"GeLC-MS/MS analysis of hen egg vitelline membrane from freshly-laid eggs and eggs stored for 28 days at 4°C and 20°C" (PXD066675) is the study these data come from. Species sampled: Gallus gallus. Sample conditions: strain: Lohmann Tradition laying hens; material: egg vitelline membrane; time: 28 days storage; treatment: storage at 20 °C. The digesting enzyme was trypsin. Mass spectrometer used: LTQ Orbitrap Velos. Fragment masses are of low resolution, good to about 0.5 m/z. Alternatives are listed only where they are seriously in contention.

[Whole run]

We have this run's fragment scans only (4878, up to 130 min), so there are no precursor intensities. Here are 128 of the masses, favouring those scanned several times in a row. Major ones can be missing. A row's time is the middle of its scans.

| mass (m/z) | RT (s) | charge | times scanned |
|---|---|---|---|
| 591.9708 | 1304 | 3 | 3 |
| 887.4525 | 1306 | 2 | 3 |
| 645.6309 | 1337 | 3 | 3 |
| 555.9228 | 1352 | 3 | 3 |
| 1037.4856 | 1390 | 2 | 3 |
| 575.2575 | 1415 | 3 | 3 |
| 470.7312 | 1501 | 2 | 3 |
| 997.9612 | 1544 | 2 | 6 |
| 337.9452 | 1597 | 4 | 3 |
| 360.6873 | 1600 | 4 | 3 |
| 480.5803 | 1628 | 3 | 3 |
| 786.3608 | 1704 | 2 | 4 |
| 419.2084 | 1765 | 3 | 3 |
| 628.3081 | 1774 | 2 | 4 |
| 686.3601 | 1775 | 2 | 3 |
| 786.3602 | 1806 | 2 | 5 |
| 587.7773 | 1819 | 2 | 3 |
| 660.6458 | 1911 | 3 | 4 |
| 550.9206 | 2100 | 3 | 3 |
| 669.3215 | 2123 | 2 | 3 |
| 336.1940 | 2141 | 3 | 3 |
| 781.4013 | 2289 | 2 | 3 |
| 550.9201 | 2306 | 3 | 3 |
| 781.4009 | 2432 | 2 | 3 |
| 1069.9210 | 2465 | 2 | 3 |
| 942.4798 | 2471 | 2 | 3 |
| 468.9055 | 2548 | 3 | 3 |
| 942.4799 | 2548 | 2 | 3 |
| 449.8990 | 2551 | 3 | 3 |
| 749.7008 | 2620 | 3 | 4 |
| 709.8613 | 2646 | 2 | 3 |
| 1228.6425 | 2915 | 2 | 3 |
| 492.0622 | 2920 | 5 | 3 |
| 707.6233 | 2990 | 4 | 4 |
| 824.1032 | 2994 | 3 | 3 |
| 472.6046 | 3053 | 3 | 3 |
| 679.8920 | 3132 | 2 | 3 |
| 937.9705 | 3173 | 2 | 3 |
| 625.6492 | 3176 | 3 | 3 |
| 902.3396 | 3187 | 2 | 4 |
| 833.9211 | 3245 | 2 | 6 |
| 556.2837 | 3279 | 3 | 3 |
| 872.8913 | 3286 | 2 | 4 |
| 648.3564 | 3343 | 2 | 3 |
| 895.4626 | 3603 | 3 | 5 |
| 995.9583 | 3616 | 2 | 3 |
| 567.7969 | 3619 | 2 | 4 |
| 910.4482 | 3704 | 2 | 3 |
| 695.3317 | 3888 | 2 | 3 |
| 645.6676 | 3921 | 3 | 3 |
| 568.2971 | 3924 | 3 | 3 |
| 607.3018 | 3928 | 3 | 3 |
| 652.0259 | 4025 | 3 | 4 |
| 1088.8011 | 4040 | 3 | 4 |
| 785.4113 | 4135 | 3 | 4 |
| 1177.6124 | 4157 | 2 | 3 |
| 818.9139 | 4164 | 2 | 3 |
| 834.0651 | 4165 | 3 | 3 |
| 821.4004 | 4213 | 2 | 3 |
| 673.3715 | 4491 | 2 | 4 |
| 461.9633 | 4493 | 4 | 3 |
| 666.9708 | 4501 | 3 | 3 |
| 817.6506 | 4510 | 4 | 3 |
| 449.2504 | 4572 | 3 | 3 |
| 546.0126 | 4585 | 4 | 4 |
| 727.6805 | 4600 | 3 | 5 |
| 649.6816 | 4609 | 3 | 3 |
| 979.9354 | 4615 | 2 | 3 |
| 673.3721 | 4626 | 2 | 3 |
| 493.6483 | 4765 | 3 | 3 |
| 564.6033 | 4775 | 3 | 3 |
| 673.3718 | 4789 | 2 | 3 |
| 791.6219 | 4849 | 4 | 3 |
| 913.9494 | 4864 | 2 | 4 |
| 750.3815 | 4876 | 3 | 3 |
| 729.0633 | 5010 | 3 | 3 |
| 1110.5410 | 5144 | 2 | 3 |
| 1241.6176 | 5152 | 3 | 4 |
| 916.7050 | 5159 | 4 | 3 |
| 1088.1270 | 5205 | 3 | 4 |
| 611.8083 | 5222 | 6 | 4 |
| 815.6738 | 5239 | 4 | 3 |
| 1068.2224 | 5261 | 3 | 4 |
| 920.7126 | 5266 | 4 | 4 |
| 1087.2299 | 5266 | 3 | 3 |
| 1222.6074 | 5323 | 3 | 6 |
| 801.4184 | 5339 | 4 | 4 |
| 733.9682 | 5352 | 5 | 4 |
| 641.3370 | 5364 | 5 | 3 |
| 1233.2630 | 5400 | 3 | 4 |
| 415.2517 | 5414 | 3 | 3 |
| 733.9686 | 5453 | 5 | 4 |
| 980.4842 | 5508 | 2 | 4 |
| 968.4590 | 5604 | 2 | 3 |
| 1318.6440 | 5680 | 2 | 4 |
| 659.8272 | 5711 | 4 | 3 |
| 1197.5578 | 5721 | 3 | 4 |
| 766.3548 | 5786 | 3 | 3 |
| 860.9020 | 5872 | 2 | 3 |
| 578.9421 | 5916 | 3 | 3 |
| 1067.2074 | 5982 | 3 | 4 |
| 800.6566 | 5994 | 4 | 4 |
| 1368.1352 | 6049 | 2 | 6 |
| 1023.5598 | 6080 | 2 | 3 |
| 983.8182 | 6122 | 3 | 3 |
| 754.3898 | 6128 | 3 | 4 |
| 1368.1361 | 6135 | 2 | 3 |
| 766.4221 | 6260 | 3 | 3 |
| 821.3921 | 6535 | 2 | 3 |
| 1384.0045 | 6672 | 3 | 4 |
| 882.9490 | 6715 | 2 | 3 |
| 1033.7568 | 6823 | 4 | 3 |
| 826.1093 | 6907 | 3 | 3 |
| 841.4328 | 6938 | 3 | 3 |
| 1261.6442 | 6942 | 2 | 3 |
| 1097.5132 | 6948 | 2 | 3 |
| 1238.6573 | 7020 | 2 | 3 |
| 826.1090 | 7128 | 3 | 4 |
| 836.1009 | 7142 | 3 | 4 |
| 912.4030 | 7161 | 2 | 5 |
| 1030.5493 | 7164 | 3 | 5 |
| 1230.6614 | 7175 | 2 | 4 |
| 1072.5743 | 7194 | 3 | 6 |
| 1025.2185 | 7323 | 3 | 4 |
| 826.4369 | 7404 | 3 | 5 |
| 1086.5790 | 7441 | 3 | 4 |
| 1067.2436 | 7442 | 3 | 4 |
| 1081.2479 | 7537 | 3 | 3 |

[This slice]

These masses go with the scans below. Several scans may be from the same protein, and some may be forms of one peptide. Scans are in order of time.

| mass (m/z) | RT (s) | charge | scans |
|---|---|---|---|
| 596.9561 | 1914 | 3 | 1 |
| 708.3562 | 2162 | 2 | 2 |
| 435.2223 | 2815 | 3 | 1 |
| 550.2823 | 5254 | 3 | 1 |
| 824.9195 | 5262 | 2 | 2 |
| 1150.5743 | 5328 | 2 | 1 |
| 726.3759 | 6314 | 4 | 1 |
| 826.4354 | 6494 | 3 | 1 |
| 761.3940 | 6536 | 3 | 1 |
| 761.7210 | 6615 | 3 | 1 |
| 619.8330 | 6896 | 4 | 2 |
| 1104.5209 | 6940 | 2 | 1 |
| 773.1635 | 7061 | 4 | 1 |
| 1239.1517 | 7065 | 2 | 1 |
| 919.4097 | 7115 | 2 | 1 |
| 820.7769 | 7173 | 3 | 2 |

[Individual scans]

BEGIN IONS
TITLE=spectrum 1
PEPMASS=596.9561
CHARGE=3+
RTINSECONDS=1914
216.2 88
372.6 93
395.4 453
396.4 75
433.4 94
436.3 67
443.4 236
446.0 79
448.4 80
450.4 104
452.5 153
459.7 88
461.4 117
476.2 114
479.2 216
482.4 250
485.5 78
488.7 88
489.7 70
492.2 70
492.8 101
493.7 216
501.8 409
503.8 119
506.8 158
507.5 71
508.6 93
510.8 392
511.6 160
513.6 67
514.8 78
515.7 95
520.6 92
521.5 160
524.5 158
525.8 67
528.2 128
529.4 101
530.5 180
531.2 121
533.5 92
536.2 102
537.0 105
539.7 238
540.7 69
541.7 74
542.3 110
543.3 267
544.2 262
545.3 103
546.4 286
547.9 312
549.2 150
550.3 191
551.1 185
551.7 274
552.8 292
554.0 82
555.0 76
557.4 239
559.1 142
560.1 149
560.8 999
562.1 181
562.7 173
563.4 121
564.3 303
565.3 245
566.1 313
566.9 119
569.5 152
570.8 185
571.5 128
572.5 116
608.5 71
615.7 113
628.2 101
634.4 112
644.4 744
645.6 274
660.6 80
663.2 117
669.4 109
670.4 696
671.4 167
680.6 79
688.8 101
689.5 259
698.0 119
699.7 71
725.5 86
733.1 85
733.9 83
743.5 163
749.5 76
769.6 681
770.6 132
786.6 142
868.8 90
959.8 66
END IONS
Peak annotations:
395.4 y3
396.4 y3 isotope
461.4 b8^2
482.4 y4
485.5 y9^2
510.8 b9^2
560.8 b10^2
670.4 y6
671.4 y6 isotope
698.0 b13^2
743.5 y13^2
769.6 y7
770.6 y7 isotope
Best hit: ESSRSC[Carbamidomethyl]LTVVSTSGYR 0.99
From: Polymeric immunoglobulin receptor (PIGR, A0A8V1ACV0)

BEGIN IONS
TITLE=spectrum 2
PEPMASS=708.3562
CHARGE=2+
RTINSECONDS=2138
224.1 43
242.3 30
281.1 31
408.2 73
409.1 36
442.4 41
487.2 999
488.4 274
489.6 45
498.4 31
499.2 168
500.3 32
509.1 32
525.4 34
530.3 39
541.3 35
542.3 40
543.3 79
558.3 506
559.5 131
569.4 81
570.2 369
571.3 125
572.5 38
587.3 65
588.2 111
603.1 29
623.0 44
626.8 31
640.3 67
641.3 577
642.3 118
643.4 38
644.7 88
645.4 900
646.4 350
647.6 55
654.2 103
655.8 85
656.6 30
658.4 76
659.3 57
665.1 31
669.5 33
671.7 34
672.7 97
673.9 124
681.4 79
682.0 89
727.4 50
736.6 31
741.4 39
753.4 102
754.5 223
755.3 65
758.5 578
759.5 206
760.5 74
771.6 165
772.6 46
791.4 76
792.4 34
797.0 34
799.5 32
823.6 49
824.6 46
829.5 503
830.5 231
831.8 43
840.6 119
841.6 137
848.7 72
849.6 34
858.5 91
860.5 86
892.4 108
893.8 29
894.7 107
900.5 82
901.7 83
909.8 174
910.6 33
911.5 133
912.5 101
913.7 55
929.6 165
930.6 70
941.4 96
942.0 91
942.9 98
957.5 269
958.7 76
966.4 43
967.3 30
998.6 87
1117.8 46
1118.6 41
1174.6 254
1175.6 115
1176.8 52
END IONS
Peak annotations:
242.3 b2
487.2 y5
488.4 y5 isotope
498.4 b5-H2O
499.2 b5-NH3
500.3 b5-NH3 isotope
558.3 y6
559.5 y6 isotope
570.2 b6-NH3
571.3 b6-NH3 isotope
587.3 b6
640.3 b7-H2O
641.3 b7-NH3
642.3 b7-NH3 isotope
645.4 y7
646.4 y7 isotope
658.4 b7
753.4 b8-H2O
758.5 y8
759.5 y8 isotope
771.6 b8
772.6 b8 isotope
829.5 y9
830.5 y9 isotope
840.6 b9-H2O
858.5 b9
900.5 y10
911.5 b10-H2O
929.6 b10
930.6 b10 isotope
957.5 y11
958.7 y11 isotope
998.6 a11
1174.6 y13
1175.6 y13 isotope
Best hit: QLGC[Carbamidomethyl]GAALSAPGSAR 0.99
From: Soluble scavenger receptor cysteine-rich domain-containing protein SSC5D (CD163L, A0A8V0XR98)

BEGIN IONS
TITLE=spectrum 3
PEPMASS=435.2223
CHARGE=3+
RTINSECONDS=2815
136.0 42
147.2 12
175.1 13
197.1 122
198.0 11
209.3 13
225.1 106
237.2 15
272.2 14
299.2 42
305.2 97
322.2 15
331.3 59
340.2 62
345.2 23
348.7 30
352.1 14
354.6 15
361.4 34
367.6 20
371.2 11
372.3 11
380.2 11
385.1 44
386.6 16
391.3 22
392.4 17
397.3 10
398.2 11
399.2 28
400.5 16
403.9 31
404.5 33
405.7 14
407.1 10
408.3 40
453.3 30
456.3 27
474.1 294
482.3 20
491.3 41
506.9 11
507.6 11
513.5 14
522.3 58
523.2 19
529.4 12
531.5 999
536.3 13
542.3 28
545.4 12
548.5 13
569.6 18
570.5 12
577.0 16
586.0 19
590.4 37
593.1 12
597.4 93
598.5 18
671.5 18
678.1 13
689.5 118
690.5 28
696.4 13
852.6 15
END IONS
Peak annotations:
136.0 Y immonium
225.1 b2-H2O
299.2 y5^2
305.2 y3
345.2 b6-H2O^2
408.3 y7-H2O^2
453.3 b4-H2O
474.1 y8^2
491.3 b8-H2O^2
522.3 y9-H2O^2
531.5 y9^2
597.4 y5
598.5 y5 isotope
689.5 b6-H2O
690.5 b6-H2O isotope
Best hit: ELDLHVYEGTK 0.95
From: Polymeric immunoglobulin receptor (PIGR, A0A8V1ACV0)

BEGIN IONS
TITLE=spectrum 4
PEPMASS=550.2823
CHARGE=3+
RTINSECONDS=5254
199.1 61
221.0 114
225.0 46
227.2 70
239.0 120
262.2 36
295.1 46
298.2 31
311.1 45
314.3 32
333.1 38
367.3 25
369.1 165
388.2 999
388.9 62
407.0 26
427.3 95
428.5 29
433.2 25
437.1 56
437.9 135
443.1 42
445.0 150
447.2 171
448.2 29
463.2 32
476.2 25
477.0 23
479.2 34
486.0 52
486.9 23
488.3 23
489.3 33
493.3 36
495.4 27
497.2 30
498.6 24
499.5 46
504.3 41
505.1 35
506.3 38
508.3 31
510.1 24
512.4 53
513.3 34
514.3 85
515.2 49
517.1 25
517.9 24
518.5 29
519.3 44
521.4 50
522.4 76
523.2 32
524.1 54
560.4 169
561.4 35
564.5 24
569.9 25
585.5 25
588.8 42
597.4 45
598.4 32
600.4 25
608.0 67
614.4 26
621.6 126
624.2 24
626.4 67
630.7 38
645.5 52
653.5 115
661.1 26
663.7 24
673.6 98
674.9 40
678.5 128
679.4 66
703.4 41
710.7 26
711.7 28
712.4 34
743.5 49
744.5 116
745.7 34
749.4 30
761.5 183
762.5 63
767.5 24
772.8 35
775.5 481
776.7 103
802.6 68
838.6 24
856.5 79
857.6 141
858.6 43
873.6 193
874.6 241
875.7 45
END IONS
Peak annotations:
388.2 y7^2
437.9 b8^2
445.0 y8^2
614.4 b6
621.6 y5
678.5 y6
679.4 y6 isotope
761.5 b7
762.5 b7 isotope
775.5 y7
776.7 y7 isotope
874.6 b8
875.7 b8 isotope
Best hit: IIDNTGFLPGPYEGR 0.99
From: Polymeric immunoglobulin receptor (PIGR, A0A8V1ACV0)

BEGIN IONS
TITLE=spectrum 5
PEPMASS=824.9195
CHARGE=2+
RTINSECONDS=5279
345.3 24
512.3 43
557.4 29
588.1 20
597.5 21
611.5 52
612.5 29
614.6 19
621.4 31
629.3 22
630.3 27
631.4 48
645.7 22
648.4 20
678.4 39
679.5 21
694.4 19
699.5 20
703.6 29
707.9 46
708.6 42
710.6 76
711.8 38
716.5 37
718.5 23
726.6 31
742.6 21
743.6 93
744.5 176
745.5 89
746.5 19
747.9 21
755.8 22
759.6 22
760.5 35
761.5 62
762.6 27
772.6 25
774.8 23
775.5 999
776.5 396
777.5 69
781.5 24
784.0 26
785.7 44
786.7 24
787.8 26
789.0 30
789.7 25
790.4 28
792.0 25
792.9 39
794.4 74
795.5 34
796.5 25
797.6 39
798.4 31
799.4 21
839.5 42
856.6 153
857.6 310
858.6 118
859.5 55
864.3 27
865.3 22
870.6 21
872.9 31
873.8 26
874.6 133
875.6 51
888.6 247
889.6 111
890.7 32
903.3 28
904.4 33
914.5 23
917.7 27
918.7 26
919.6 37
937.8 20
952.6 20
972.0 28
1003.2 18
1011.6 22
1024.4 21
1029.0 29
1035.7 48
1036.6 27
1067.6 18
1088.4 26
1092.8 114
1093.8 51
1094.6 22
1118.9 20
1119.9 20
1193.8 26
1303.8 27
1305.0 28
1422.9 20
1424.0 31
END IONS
Same neutral mass as scan 4, at another charge and at about the same time. Recurring here: that scan's b7, b8, y5, y6 and y7.
Peak annotations:
557.4 b5
621.4 y5
678.4 y6
679.5 y6 isotope
743.6 b7-H2O
744.5 b7-NH3
745.5 b7-NH3 isotope
761.5 b7
762.6 b7 isotope
775.5 y7
776.5 y7 isotope
856.6 b8-H2O
857.6 b8-NH3
858.6 b8-NH3 isotope
870.6 y8-H2O
874.6 b8
875.6 b8 isotope
888.6 y8
889.6 y8 isotope
1011.6 b10-NH3
1035.7 y9
1036.6 y9 isotope
1092.8 y10
1093.8 y10 isotope
1193.8 y11
1422.9 y13
Best hit: IIDNTGFLPGPYEGR 0.99
From: Polymeric immunoglobulin receptor (PIGR, A0A8V1ACV0)

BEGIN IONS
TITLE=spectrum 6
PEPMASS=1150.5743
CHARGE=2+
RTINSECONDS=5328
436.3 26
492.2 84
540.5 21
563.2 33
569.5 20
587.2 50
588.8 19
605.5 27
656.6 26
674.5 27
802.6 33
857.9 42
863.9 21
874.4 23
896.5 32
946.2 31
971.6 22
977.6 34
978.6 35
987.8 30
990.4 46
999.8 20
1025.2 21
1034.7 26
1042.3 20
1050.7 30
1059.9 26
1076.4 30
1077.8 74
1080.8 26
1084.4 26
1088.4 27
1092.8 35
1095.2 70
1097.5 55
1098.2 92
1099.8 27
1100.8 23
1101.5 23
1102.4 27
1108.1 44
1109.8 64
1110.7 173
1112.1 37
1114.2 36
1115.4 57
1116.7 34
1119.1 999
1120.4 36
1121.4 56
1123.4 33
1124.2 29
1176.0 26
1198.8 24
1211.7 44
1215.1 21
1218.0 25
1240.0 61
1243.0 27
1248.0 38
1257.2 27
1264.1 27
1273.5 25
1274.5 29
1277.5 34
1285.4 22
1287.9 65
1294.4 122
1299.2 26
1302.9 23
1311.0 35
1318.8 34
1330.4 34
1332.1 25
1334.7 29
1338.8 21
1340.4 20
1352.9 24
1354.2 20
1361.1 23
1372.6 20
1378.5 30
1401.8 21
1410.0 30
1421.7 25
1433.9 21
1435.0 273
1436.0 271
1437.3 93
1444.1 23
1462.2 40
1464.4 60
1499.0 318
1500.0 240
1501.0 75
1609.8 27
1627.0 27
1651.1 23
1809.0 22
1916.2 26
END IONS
Peak annotations:
492.2 y4
587.2 b5
605.5 y5
896.5 y7
1273.5 b11
1401.8 y11
1499.0 y12
1500.0 y12 isotope
1609.8 y13-NH3
Best hit: VTEQESKPVQM[Oxidation]MYQIGLFR 0.55; or VTEQESKPVQMM[Oxidation]YQIGLFR 0.45
Localization is not certain.
From: Ovalbumin (SERPINB14, P01012)

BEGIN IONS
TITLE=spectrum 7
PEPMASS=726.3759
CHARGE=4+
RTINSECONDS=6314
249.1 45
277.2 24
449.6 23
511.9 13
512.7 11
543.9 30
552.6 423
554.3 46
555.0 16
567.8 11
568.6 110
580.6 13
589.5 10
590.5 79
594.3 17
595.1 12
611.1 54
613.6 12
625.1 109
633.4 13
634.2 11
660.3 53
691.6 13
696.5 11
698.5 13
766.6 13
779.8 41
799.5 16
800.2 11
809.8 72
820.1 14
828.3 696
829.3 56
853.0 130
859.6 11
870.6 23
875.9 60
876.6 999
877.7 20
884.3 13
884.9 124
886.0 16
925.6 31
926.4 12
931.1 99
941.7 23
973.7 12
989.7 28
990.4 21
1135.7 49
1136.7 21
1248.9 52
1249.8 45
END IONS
Peak annotations:
277.2 b2
552.6 y12^3
568.6 b9^2
625.1 b10^2
660.3 y15^3
779.8 y11^2
809.8 y18^3
828.3 y12^2
884.9 y13^2
925.6 b7
926.4 b7 isotope
931.1 b15-H2O^2
989.7 y15^2
1135.7 b9
1136.7 b9 isotope
Best hit: LYAEERYPILPEYLQC[Carbamidomethyl]VK[Carbamidomethyl]ELYR 0.55; or LYAEERYPILPEYLQC[Carbamidomethyl]VKE[Carbamidomethyl]LYR 0.15; or another sequence or form 0.30
Localization is not certain.
From: Ovalbumin (SERPINB14, P01012), if the peptide is right

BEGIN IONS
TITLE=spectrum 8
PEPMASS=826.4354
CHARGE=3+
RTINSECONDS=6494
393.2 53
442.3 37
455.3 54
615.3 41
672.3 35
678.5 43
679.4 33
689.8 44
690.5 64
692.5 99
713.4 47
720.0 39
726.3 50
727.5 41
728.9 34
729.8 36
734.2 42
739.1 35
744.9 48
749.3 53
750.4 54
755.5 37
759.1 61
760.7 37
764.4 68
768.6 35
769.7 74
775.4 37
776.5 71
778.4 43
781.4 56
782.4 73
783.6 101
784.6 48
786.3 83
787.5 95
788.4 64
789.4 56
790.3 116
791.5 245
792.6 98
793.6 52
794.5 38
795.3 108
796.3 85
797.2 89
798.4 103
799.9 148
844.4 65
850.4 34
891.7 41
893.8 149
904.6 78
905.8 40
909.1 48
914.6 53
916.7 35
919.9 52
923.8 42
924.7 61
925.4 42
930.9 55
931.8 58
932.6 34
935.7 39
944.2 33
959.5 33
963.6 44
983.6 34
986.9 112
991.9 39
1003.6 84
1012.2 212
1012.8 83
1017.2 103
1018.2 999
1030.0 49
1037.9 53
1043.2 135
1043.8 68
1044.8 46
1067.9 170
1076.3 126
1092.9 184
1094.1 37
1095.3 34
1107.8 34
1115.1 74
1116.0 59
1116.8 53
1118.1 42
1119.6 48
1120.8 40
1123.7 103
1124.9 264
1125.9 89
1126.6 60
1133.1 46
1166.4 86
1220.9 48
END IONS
Peak annotations:
393.2 y3
455.3 b4
692.5 y6
787.5 b15^2
791.5 y7
792.6 y7 isotope
893.8 b17^2
904.6 y8
986.9 b19^2
1003.6 y9
1012.2 y19^2
1043.2 b20^2
1076.3 y20^2
1092.9 b21^2
1123.7 y21-H2O^2
1166.4 b22^2
Best hit: NVLQPSSVDSQTAM[Oxidation]VLVN[Deamidated]AIVFK 0.95
From: Ovalbumin (SERPINB14, P01012)

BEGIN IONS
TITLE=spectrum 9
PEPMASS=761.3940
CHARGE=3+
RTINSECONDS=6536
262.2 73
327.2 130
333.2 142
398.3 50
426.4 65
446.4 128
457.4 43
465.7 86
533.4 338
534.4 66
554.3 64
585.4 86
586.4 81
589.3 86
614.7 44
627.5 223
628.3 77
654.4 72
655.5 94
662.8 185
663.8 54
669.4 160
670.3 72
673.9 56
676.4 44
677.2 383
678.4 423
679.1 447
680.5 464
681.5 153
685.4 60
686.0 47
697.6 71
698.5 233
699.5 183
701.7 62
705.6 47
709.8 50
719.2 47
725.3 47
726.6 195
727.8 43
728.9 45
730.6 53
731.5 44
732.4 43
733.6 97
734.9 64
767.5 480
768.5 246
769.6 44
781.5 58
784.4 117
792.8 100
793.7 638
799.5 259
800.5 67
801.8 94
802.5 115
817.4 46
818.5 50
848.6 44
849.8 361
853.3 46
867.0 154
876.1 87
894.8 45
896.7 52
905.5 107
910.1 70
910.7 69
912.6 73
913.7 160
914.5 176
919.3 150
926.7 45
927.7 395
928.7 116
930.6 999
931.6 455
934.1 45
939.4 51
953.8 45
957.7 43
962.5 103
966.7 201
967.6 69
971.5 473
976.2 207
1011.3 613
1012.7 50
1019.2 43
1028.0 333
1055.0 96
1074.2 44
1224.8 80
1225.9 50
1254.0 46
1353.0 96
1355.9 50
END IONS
Peak annotations:
262.2 y2
333.2 y3
446.4 y4
457.4 b4
533.4 y5
534.4 y5 isotope
585.4 b5
627.5 b11^2
669.4 y12-H2O^2
677.2 b12^2
678.4 y12^2
680.5 y6
681.5 y6 isotope
698.5 b6
733.6 y13-H2O^2
767.5 y7
768.5 y7 isotope
781.5 b7-H2O
799.5 b7
800.5 b7 isotope
801.8 b14^2
849.8 y15^2
912.6 y8-H2O
913.7 y16^2
919.3 b16^2
927.7 b8
928.7 b8 isotope
930.6 y8
931.6 y8 isotope
966.7 b17-H2O^2
971.5 y17^2
1011.3 b18^2
1055.0 b19^2
1355.9 y12
Best hit: DILDQITKPNDVYSFSLASR 0.99
From: Ovalbumin (SERPINB14, P01012) (or a close relative)

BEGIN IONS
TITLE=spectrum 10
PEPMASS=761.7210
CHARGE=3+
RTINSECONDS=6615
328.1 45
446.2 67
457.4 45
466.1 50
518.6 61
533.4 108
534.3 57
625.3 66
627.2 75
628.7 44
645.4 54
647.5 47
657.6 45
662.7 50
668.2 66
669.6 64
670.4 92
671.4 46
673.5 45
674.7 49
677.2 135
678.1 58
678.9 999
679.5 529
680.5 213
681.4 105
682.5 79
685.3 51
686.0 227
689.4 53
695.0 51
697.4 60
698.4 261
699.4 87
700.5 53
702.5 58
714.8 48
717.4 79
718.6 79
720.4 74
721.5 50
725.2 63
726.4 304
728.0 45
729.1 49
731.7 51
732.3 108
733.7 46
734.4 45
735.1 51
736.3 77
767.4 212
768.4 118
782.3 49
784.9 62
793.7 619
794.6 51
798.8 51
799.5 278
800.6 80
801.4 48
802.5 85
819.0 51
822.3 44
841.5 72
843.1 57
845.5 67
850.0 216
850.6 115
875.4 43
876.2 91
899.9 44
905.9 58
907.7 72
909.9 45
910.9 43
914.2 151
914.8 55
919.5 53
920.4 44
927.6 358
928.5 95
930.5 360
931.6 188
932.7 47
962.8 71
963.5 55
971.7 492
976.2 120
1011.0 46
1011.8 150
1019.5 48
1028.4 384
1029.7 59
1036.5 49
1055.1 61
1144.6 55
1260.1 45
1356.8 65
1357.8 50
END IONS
Relative to scan 9, the neutral mass is about 0.98 Da heavier. Recurring here: that scan's y4, y5, y7, y8, y12^2, y15^2, y16^2 and y17^2.
Peak annotations:
446.2 y4
533.4 y5
677.2 b12^2
678.9 y12^2
686.0 y18^3
698.4 b6
699.4 b6 isotope
767.4 y7
768.4 y7 isotope
793.7 y14^2
799.5 b7
800.6 b7 isotope
802.5 b14^2
850.0 y15^2
876.2 b15^2
914.2 y16^2
919.5 b16^2
927.6 b8
928.5 b8 isotope
930.5 y8
931.6 y8 isotope
971.7 y17^2
976.2 b17^2
1011.8 b18^2
1028.4 y18^2
1055.1 b19^2
1144.6 y10
1356.8 y12
1357.8 y12 isotope
Best hit: DILDQITKPN[Deamidated]DVYSFSLASR 0.95
From: Ovalbumin (SERPINB14, P01012) (or a close relative)

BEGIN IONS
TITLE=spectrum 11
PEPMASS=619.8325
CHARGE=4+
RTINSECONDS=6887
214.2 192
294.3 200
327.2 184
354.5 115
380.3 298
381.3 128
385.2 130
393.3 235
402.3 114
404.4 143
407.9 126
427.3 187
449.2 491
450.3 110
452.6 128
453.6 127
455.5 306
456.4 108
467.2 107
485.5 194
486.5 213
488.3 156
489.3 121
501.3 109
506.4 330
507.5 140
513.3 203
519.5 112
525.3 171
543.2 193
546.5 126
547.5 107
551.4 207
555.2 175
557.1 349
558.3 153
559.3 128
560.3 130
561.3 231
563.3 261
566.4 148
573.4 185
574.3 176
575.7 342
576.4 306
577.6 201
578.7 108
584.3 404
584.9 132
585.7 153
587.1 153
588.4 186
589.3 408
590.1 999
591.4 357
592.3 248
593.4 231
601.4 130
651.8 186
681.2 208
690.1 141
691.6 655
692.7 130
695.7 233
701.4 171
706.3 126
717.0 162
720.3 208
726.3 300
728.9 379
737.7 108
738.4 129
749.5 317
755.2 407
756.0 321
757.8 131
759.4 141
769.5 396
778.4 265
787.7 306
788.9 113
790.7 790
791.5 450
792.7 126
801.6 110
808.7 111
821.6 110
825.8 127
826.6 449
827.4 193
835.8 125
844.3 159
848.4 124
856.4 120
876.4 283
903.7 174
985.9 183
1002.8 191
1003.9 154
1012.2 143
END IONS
Relative to scan 8, this peptide measures about 0.98 Da lighter. Recurring here: that scan's b4, b15^2 and y3.
Peak annotations:
214.2 b2
294.3 y2
393.3 y3
455.5 b4
456.4 b4 isotope
506.4 y4
507.5 y4 isotope
575.7 y10^2
691.6 y6
692.7 y6 isotope
787.7 b15^2
790.7 y7
791.5 y7 isotope
826.6 y15^2
844.3 b16^2
876.4 y16^2
903.7 y8
1002.8 y9
1003.9 y9 isotope
Best hit: NVLQPSSVDSQTAM[Oxidation]VLVNAIVFK 0.99
From: Ovalbumin (SERPINB14, P01012)

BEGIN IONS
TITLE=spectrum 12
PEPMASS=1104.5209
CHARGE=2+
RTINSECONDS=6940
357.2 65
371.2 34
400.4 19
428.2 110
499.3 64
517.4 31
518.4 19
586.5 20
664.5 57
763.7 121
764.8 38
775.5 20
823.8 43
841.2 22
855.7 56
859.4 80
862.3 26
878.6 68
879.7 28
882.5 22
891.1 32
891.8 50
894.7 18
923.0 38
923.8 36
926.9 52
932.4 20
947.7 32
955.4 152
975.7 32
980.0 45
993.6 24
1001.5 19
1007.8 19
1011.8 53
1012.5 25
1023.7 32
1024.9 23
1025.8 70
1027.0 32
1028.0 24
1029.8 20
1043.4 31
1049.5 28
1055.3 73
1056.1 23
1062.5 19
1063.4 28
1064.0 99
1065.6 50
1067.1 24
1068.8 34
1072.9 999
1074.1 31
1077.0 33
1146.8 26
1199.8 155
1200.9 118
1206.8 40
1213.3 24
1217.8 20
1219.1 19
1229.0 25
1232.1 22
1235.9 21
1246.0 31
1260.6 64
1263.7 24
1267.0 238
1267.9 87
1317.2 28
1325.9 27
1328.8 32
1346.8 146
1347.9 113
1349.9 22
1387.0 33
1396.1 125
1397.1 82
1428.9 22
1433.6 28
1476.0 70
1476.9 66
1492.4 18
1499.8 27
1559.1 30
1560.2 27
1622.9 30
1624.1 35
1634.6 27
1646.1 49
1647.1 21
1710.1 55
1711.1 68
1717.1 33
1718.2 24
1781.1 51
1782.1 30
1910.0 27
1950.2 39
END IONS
Peak annotations:
357.2 b4
428.2 b5
499.3 b6
517.4 y4
586.5 b7
664.5 y5
862.3 b9
891.1 y14^2
955.4 y16^2
1011.8 y17^2
1055.3 y18^2
1199.8 y9
1200.9 y9 isotope
1328.8 y10-H2O
1346.8 y10
1347.9 y10 isotope
1622.9 y12
1624.1 y12 isotope
Best hit: [Acetyl]-GSIGAASM[Oxidation]EFC[Carbamidomethyl]FDIFKELK 0.99
From: a variant or close relative of Ovalbumin (SERPINB14, P01012)

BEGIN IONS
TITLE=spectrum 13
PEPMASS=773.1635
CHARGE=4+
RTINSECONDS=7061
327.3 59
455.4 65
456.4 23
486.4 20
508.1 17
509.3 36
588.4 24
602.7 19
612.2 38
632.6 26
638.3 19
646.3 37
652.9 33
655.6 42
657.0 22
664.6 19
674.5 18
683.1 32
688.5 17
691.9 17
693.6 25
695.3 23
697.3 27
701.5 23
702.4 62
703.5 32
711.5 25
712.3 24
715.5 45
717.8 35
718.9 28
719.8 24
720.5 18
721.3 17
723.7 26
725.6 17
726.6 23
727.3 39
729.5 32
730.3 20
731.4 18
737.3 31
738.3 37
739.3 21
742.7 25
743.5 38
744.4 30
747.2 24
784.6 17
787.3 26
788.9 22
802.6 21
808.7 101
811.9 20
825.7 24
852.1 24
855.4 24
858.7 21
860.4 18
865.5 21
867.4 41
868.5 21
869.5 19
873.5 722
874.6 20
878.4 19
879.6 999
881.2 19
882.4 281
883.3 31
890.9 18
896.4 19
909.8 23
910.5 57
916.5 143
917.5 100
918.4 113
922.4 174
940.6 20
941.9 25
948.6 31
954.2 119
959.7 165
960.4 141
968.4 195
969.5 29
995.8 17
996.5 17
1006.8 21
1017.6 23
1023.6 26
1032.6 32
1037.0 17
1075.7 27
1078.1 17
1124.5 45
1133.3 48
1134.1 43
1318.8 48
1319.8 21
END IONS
Compared with scan 11, the neutral mass is about 613.32 Da heavier. Recurring here: that scan's b4. Moved by the same mass, divided by the ion's charge: that scan's y10^2 to 882.4 (y15^2 here), y15^2 to 1133.3 (y20^2 here).
Peak annotations:
327.3 b3
455.4 b4
456.4 b4 isotope
808.7 y14^2
879.6 y24^3
882.4 y15^2
922.4 b9-H2O
940.6 b9
959.7 y26^3 or y17-NH3^2
968.4 y17^2
1075.7 y19^2
1133.3 y20^2
Best hit: NVLQPSSVDSQTAM[Oxidation]VLVNAIVFKGLWEK 0.99
From: Ovalbumin (SERPINB14, P01012)

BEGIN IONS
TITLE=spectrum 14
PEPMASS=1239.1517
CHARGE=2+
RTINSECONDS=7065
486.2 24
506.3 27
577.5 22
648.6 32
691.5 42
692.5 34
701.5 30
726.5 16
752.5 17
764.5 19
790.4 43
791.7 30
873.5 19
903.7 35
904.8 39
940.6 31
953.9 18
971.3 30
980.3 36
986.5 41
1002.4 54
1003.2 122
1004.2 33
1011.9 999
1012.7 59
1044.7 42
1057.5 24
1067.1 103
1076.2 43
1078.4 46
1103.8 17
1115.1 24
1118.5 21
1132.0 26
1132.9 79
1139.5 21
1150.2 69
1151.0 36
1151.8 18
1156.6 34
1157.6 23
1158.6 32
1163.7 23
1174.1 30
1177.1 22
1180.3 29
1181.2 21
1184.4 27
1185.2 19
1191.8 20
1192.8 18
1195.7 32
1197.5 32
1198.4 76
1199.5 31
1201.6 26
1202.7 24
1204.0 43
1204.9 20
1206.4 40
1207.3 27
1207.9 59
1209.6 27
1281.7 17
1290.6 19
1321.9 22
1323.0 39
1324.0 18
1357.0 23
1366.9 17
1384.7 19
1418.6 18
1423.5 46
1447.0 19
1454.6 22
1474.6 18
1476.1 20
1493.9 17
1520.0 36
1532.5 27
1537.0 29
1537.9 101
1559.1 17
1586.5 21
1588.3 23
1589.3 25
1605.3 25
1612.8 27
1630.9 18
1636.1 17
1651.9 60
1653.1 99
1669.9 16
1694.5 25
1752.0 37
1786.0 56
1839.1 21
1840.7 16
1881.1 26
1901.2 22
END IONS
Peak annotations:
506.3 y4
577.5 y5
691.5 y6
790.4 y7
903.7 y8
1011.9 y19^2
1067.1 y20-H2O^2 or y20-NH3^2
1139.5 b11-NH3
1156.6 b11
1157.6 b11 isotope
1651.9 y15
Best hit: DVLQPSSVDSQTAM[Oxidation]VLVNAIVFK 0.99
From: Ovalbumin (SERPINB14, P01012) (or a close relative)

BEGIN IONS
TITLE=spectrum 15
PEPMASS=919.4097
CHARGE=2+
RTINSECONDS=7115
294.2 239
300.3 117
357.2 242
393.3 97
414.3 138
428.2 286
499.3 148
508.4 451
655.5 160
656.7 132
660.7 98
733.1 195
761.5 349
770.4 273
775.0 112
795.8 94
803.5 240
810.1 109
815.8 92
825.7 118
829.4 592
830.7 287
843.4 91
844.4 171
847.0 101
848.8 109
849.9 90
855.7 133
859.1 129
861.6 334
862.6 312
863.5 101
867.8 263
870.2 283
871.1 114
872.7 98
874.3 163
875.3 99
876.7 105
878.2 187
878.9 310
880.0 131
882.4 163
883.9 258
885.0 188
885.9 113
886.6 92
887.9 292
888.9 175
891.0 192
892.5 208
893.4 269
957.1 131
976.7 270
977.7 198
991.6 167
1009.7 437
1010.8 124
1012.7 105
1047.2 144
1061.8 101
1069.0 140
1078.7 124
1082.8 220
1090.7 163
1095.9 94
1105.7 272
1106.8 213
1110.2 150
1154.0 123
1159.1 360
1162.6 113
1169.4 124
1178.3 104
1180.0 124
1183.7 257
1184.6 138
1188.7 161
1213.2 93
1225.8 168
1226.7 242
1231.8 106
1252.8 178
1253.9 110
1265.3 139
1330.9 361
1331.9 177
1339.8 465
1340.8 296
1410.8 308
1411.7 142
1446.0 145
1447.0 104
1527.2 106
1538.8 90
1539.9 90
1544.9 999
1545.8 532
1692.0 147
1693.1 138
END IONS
Relative to scan 12, the neutral mass is about 370.22 Da lighter. Moved by the same mass, divided by the ion's charge: scan 12's y10 to 976.7 (y7 here), y12 to 1252.8 (y9 here), y18^2 to 870.2 (y15^2 here).
Peak annotations:
300.3 b3
870.2 y15^2
976.7 y7
977.7 y7 isotope
991.6 b10-H2O
1009.7 b10
1010.8 b10 isotope
1105.7 y8
1106.8 y8 isotope
1252.8 y9
1253.9 y9 isotope
1339.8 y10
1340.8 y10 isotope
1410.8 y11
1411.7 y11 isotope
1538.8 y13
1539.9 y13 isotope
1544.9 b14
1545.8 b14 isotope
1692.0 b15
1693.1 b15 isotope
Best hit: [Acetyl]-GSIGAASM[Oxidation]EFC[Carbamidomethyl]FDIFK 0.99
From: a variant or close relative of Ovalbumin (SERPINB14, P01012)

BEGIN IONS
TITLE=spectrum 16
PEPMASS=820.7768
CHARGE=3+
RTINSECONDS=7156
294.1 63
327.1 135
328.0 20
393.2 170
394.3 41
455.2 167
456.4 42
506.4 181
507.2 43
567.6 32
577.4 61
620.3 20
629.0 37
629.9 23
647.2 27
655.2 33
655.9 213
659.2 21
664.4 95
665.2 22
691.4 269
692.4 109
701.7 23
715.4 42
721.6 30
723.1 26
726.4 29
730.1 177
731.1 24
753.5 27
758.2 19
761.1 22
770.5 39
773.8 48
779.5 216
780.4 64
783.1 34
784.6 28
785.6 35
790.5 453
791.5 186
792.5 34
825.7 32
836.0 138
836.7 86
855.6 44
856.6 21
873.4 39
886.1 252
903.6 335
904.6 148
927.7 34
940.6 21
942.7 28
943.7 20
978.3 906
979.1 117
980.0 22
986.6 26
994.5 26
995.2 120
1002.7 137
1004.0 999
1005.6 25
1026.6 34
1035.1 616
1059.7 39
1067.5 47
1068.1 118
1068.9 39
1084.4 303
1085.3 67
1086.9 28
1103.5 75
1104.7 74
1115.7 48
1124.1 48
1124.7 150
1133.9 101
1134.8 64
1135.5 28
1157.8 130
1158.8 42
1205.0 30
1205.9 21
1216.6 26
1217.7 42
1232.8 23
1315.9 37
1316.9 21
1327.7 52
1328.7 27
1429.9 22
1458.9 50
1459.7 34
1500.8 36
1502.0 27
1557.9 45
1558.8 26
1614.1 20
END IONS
Relative to scan 11, this peptide measures about 15.99 Da lighter. Recurring here: scan 11's b4, y2, y3, y4, y6, y7, y8 and y9. Moved by the same mass, divided by the ion's charge: scan 11's b15^2 to 779.5, b16^2 to 836.0.
Peak annotations:
294.1 y2
327.1 b3
393.2 y3
394.3 y3 isotope
455.2 b4
456.4 b4 isotope
506.4 y4
507.2 y4 isotope
577.4 y5
629.0 b12^2
664.4 b13^2
691.4 y6
692.4 y6 isotope
726.4 b7
730.1 b14^2
761.1 y14^2
779.5 b15^2
790.5 y7
791.5 y7 isotope
836.0 b16^2
903.6 y8
904.6 y8 isotope
940.6 b9
978.3 b19^2
1002.7 y9
1004.0 y19^2
1084.4 b21^2
1124.1 y21^2
1133.9 y10
1134.8 y10 isotope
1157.8 b22^2
1327.7 b13
1328.7 b13 isotope
1557.9 b15
1558.8 b15 isotope
Best hit: NVLQPSSVDSQTAMVLVNAIVFK 0.99
From: Ovalbumin (SERPINB14, P01012)

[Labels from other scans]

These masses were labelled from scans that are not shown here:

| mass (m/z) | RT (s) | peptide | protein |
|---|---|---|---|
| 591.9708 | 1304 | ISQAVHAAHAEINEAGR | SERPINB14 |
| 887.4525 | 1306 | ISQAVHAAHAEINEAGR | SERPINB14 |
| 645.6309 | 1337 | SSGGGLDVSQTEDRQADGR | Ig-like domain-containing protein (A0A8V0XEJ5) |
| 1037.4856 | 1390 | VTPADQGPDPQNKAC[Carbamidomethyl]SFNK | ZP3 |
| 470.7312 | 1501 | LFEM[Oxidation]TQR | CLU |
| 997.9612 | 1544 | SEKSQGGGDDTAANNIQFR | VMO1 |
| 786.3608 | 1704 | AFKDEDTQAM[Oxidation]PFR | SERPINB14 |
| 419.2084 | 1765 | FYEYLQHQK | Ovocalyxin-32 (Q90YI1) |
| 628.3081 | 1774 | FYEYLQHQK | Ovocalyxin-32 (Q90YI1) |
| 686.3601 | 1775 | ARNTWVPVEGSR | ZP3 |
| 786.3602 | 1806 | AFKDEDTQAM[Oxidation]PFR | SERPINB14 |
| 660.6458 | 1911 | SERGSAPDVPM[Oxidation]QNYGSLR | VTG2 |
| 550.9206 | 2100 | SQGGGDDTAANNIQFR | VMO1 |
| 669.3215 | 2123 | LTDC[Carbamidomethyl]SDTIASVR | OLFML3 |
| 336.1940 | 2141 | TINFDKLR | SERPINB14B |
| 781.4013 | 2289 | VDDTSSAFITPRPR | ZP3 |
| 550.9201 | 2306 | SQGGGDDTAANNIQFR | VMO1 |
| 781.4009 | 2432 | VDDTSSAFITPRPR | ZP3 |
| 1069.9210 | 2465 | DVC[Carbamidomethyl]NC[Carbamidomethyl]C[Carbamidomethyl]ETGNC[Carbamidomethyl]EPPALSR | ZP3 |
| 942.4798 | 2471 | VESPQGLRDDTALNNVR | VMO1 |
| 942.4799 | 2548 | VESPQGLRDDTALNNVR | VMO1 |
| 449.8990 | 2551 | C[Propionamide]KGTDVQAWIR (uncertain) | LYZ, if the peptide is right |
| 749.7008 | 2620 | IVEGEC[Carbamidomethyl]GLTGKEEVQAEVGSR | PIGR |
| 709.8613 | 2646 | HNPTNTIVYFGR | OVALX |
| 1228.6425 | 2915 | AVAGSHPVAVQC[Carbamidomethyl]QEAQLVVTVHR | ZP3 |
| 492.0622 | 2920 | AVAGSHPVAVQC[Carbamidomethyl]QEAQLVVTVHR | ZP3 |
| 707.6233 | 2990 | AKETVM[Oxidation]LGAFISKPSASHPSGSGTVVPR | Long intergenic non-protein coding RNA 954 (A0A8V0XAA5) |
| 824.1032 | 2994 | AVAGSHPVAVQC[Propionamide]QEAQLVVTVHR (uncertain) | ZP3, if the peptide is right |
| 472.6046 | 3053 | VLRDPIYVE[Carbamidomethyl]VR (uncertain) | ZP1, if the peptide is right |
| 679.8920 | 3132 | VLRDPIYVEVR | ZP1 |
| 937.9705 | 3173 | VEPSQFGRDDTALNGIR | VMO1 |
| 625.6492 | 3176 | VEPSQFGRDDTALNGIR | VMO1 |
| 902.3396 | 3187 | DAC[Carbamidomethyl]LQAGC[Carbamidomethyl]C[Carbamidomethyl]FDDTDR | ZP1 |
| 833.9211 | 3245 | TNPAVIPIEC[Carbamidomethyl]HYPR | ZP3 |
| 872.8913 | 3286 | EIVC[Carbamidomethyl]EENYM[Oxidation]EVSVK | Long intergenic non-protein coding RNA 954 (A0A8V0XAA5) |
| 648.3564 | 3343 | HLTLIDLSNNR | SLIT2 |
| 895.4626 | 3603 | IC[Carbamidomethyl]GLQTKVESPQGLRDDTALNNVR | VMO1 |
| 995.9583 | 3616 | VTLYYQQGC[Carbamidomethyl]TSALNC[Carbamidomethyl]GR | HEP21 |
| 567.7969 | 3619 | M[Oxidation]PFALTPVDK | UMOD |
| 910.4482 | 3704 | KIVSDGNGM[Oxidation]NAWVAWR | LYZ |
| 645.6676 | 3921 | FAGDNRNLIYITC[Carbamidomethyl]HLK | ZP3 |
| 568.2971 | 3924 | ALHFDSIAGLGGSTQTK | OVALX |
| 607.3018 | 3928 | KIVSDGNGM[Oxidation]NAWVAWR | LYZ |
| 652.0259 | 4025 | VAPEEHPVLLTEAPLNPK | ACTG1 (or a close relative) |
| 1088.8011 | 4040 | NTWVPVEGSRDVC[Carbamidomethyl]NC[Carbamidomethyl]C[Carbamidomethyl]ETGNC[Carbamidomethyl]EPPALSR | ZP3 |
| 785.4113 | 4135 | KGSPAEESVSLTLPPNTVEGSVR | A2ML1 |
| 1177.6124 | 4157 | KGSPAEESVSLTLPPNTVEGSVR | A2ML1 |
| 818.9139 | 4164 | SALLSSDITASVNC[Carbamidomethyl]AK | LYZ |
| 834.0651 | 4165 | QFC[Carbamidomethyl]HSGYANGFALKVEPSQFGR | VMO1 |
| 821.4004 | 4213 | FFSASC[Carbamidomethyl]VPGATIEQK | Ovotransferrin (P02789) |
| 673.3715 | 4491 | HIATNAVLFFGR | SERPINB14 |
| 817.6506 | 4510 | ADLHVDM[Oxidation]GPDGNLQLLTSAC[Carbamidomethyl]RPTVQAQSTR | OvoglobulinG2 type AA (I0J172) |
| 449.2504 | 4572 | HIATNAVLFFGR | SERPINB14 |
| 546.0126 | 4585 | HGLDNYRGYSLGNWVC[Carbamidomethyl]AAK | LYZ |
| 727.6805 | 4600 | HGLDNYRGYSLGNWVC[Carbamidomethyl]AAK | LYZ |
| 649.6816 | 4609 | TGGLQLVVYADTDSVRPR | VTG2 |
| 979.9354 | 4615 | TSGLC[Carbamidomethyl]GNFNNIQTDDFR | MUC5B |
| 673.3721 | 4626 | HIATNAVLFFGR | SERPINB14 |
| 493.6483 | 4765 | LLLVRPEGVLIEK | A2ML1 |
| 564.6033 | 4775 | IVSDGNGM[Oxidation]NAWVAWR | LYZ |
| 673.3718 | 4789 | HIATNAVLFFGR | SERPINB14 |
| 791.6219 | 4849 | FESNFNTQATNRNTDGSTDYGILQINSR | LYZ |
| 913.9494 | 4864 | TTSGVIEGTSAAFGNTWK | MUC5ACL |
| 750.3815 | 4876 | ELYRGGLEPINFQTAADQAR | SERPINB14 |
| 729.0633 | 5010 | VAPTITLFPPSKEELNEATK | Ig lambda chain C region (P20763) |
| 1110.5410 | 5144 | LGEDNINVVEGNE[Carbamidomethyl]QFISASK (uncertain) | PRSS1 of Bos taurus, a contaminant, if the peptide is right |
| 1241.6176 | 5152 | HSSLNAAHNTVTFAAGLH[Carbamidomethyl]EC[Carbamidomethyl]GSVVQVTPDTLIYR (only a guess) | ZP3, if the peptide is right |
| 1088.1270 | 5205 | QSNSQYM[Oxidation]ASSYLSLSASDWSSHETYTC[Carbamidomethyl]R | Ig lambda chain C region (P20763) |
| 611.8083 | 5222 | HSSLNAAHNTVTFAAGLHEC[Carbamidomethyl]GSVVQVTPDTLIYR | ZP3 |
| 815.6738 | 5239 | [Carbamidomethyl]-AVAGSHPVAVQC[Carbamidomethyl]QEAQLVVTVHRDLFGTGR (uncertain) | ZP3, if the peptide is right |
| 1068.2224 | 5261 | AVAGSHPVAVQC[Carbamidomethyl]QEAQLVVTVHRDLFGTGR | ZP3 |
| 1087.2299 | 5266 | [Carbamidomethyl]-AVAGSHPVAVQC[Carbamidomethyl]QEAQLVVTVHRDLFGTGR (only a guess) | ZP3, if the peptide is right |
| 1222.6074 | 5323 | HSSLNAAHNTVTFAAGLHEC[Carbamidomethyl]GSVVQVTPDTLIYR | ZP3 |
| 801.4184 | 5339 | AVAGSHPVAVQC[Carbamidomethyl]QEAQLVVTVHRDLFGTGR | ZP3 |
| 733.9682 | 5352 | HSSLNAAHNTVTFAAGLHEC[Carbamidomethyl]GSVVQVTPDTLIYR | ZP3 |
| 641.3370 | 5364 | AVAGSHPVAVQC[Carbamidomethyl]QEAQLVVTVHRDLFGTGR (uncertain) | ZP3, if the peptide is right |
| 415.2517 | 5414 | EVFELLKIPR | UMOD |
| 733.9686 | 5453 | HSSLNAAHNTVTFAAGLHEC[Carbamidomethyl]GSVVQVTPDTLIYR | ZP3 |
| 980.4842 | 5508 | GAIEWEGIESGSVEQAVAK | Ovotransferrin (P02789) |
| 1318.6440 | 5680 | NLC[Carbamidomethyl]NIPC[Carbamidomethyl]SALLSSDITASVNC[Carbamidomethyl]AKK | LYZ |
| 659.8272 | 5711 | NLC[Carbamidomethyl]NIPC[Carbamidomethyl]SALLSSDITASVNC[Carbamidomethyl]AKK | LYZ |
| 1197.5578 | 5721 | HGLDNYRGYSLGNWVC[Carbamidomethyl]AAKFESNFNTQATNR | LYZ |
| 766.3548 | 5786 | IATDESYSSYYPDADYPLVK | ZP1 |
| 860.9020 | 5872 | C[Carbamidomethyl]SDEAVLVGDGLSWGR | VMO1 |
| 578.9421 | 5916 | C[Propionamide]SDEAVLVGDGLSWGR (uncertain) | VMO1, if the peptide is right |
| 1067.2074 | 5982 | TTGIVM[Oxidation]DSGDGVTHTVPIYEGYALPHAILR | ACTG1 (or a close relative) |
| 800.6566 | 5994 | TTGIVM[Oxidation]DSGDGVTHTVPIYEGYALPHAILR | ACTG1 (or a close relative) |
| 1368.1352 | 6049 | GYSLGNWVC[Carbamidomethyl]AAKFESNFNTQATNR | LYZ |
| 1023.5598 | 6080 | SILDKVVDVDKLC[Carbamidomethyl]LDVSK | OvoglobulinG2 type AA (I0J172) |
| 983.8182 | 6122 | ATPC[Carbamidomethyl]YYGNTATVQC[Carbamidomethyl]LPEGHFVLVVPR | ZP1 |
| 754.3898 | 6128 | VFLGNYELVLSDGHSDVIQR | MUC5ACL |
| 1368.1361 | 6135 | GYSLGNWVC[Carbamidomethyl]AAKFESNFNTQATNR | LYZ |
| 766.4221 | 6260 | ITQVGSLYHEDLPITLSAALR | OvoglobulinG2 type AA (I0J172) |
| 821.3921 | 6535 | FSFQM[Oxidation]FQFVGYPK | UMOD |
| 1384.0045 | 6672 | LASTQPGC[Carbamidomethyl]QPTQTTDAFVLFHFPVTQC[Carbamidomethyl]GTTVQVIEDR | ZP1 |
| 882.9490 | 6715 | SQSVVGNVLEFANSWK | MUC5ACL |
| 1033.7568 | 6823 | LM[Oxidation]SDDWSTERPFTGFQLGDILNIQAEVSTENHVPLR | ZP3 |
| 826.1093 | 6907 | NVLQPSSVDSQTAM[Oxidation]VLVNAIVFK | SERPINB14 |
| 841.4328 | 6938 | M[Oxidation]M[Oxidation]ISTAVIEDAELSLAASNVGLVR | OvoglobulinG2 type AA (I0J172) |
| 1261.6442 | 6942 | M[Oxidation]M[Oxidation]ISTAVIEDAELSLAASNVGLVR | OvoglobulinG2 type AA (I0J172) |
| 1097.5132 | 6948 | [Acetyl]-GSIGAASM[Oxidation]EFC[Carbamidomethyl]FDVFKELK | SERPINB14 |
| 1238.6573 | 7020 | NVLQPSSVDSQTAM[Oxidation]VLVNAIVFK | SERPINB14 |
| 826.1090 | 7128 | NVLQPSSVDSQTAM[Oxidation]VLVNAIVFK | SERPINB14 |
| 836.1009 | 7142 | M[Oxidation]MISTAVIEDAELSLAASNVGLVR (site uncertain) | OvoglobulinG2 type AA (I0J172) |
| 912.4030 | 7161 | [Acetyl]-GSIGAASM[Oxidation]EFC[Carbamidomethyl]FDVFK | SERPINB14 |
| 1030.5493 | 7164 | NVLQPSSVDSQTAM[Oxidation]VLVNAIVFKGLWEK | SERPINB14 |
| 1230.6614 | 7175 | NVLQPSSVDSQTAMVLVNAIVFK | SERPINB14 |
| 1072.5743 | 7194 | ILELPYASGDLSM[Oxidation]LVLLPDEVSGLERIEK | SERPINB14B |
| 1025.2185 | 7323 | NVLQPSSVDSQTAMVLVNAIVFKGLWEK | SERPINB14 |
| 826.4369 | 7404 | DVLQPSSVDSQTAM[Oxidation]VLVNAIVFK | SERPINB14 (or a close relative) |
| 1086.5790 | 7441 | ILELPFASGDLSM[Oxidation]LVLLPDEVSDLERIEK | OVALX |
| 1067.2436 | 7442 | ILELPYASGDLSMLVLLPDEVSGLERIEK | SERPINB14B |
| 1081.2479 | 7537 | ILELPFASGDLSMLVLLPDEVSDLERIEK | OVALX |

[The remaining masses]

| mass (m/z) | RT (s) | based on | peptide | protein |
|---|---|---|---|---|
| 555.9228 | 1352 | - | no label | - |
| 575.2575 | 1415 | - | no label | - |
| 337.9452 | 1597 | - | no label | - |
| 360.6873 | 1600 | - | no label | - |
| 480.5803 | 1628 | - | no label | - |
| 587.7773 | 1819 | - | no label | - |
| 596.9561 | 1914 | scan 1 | ESSRSC[Carbamidomethyl]LTVVSTSGYR | PIGR |
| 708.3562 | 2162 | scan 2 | QLGC[Carbamidomethyl]GAALSAPGSAR | CD163L |
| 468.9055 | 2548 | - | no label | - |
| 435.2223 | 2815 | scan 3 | ELDLHVYEGTK | PIGR |
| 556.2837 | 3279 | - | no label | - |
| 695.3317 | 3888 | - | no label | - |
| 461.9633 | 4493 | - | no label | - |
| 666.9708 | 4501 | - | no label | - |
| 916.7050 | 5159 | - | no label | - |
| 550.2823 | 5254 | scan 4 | IIDNTGFLPGPYEGR | PIGR |
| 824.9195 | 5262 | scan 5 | IIDNTGFLPGPYEGR | PIGR |
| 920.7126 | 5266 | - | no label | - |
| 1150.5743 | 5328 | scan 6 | VTEQESKPVQM[Oxidation]MYQIGLFR (site uncertain) | SERPINB14 |
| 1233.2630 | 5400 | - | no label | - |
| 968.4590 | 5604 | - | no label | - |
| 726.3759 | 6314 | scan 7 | LYAEERYPILPEYLQC[Carbamidomethyl]VK[Carbamidomethyl]ELYR (uncertain) | SERPINB14, if the peptide is right |
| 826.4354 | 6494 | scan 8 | NVLQPSSVDSQTAM[Oxidation]VLVN[Deamidated]AIVFK | SERPINB14 |
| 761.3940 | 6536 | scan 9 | DILDQITKPNDVYSFSLASR | SERPINB14 (or a close relative) |
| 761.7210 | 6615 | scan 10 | DILDQITKPN[Deamidated]DVYSFSLASR | SERPINB14 (or a close relative) |
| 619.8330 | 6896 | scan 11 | NVLQPSSVDSQTAM[Oxidation]VLVNAIVFK | SERPINB14 |
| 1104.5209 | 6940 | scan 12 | [Acetyl]-GSIGAASM[Oxidation]EFC[Carbamidomethyl]FDIFKELK | a variant or close relative of SERPINB14 |
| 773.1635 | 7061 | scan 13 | NVLQPSSVDSQTAM[Oxidation]VLVNAIVFKGLWEK | SERPINB14 |
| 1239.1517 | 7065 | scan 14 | DVLQPSSVDSQTAM[Oxidation]VLVNAIVFK | SERPINB14 (or a close relative) |
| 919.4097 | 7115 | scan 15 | [Acetyl]-GSIGAASM[Oxidation]EFC[Carbamidomethyl]FDIFK | a variant or close relative of SERPINB14 |
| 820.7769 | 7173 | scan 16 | NVLQPSSVDSQTAMVLVNAIVFK | SERPINB14 |

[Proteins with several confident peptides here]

- Scans 1, 3, 4 and 5: 3 peptides of Polymeric immunoglobulin receptor (PIGR, A0A8V1ACV0). These scans cover residues 80-95, 253-263 and 307-321 of its 661 residues.
- Scans 6, 8, 9, 10, 11, 12, 13, 14, 15 and 16: 7 peptides of Ovalbumin (SERPINB14, P01012) or of its close relatives. Scan 7 may belong here too.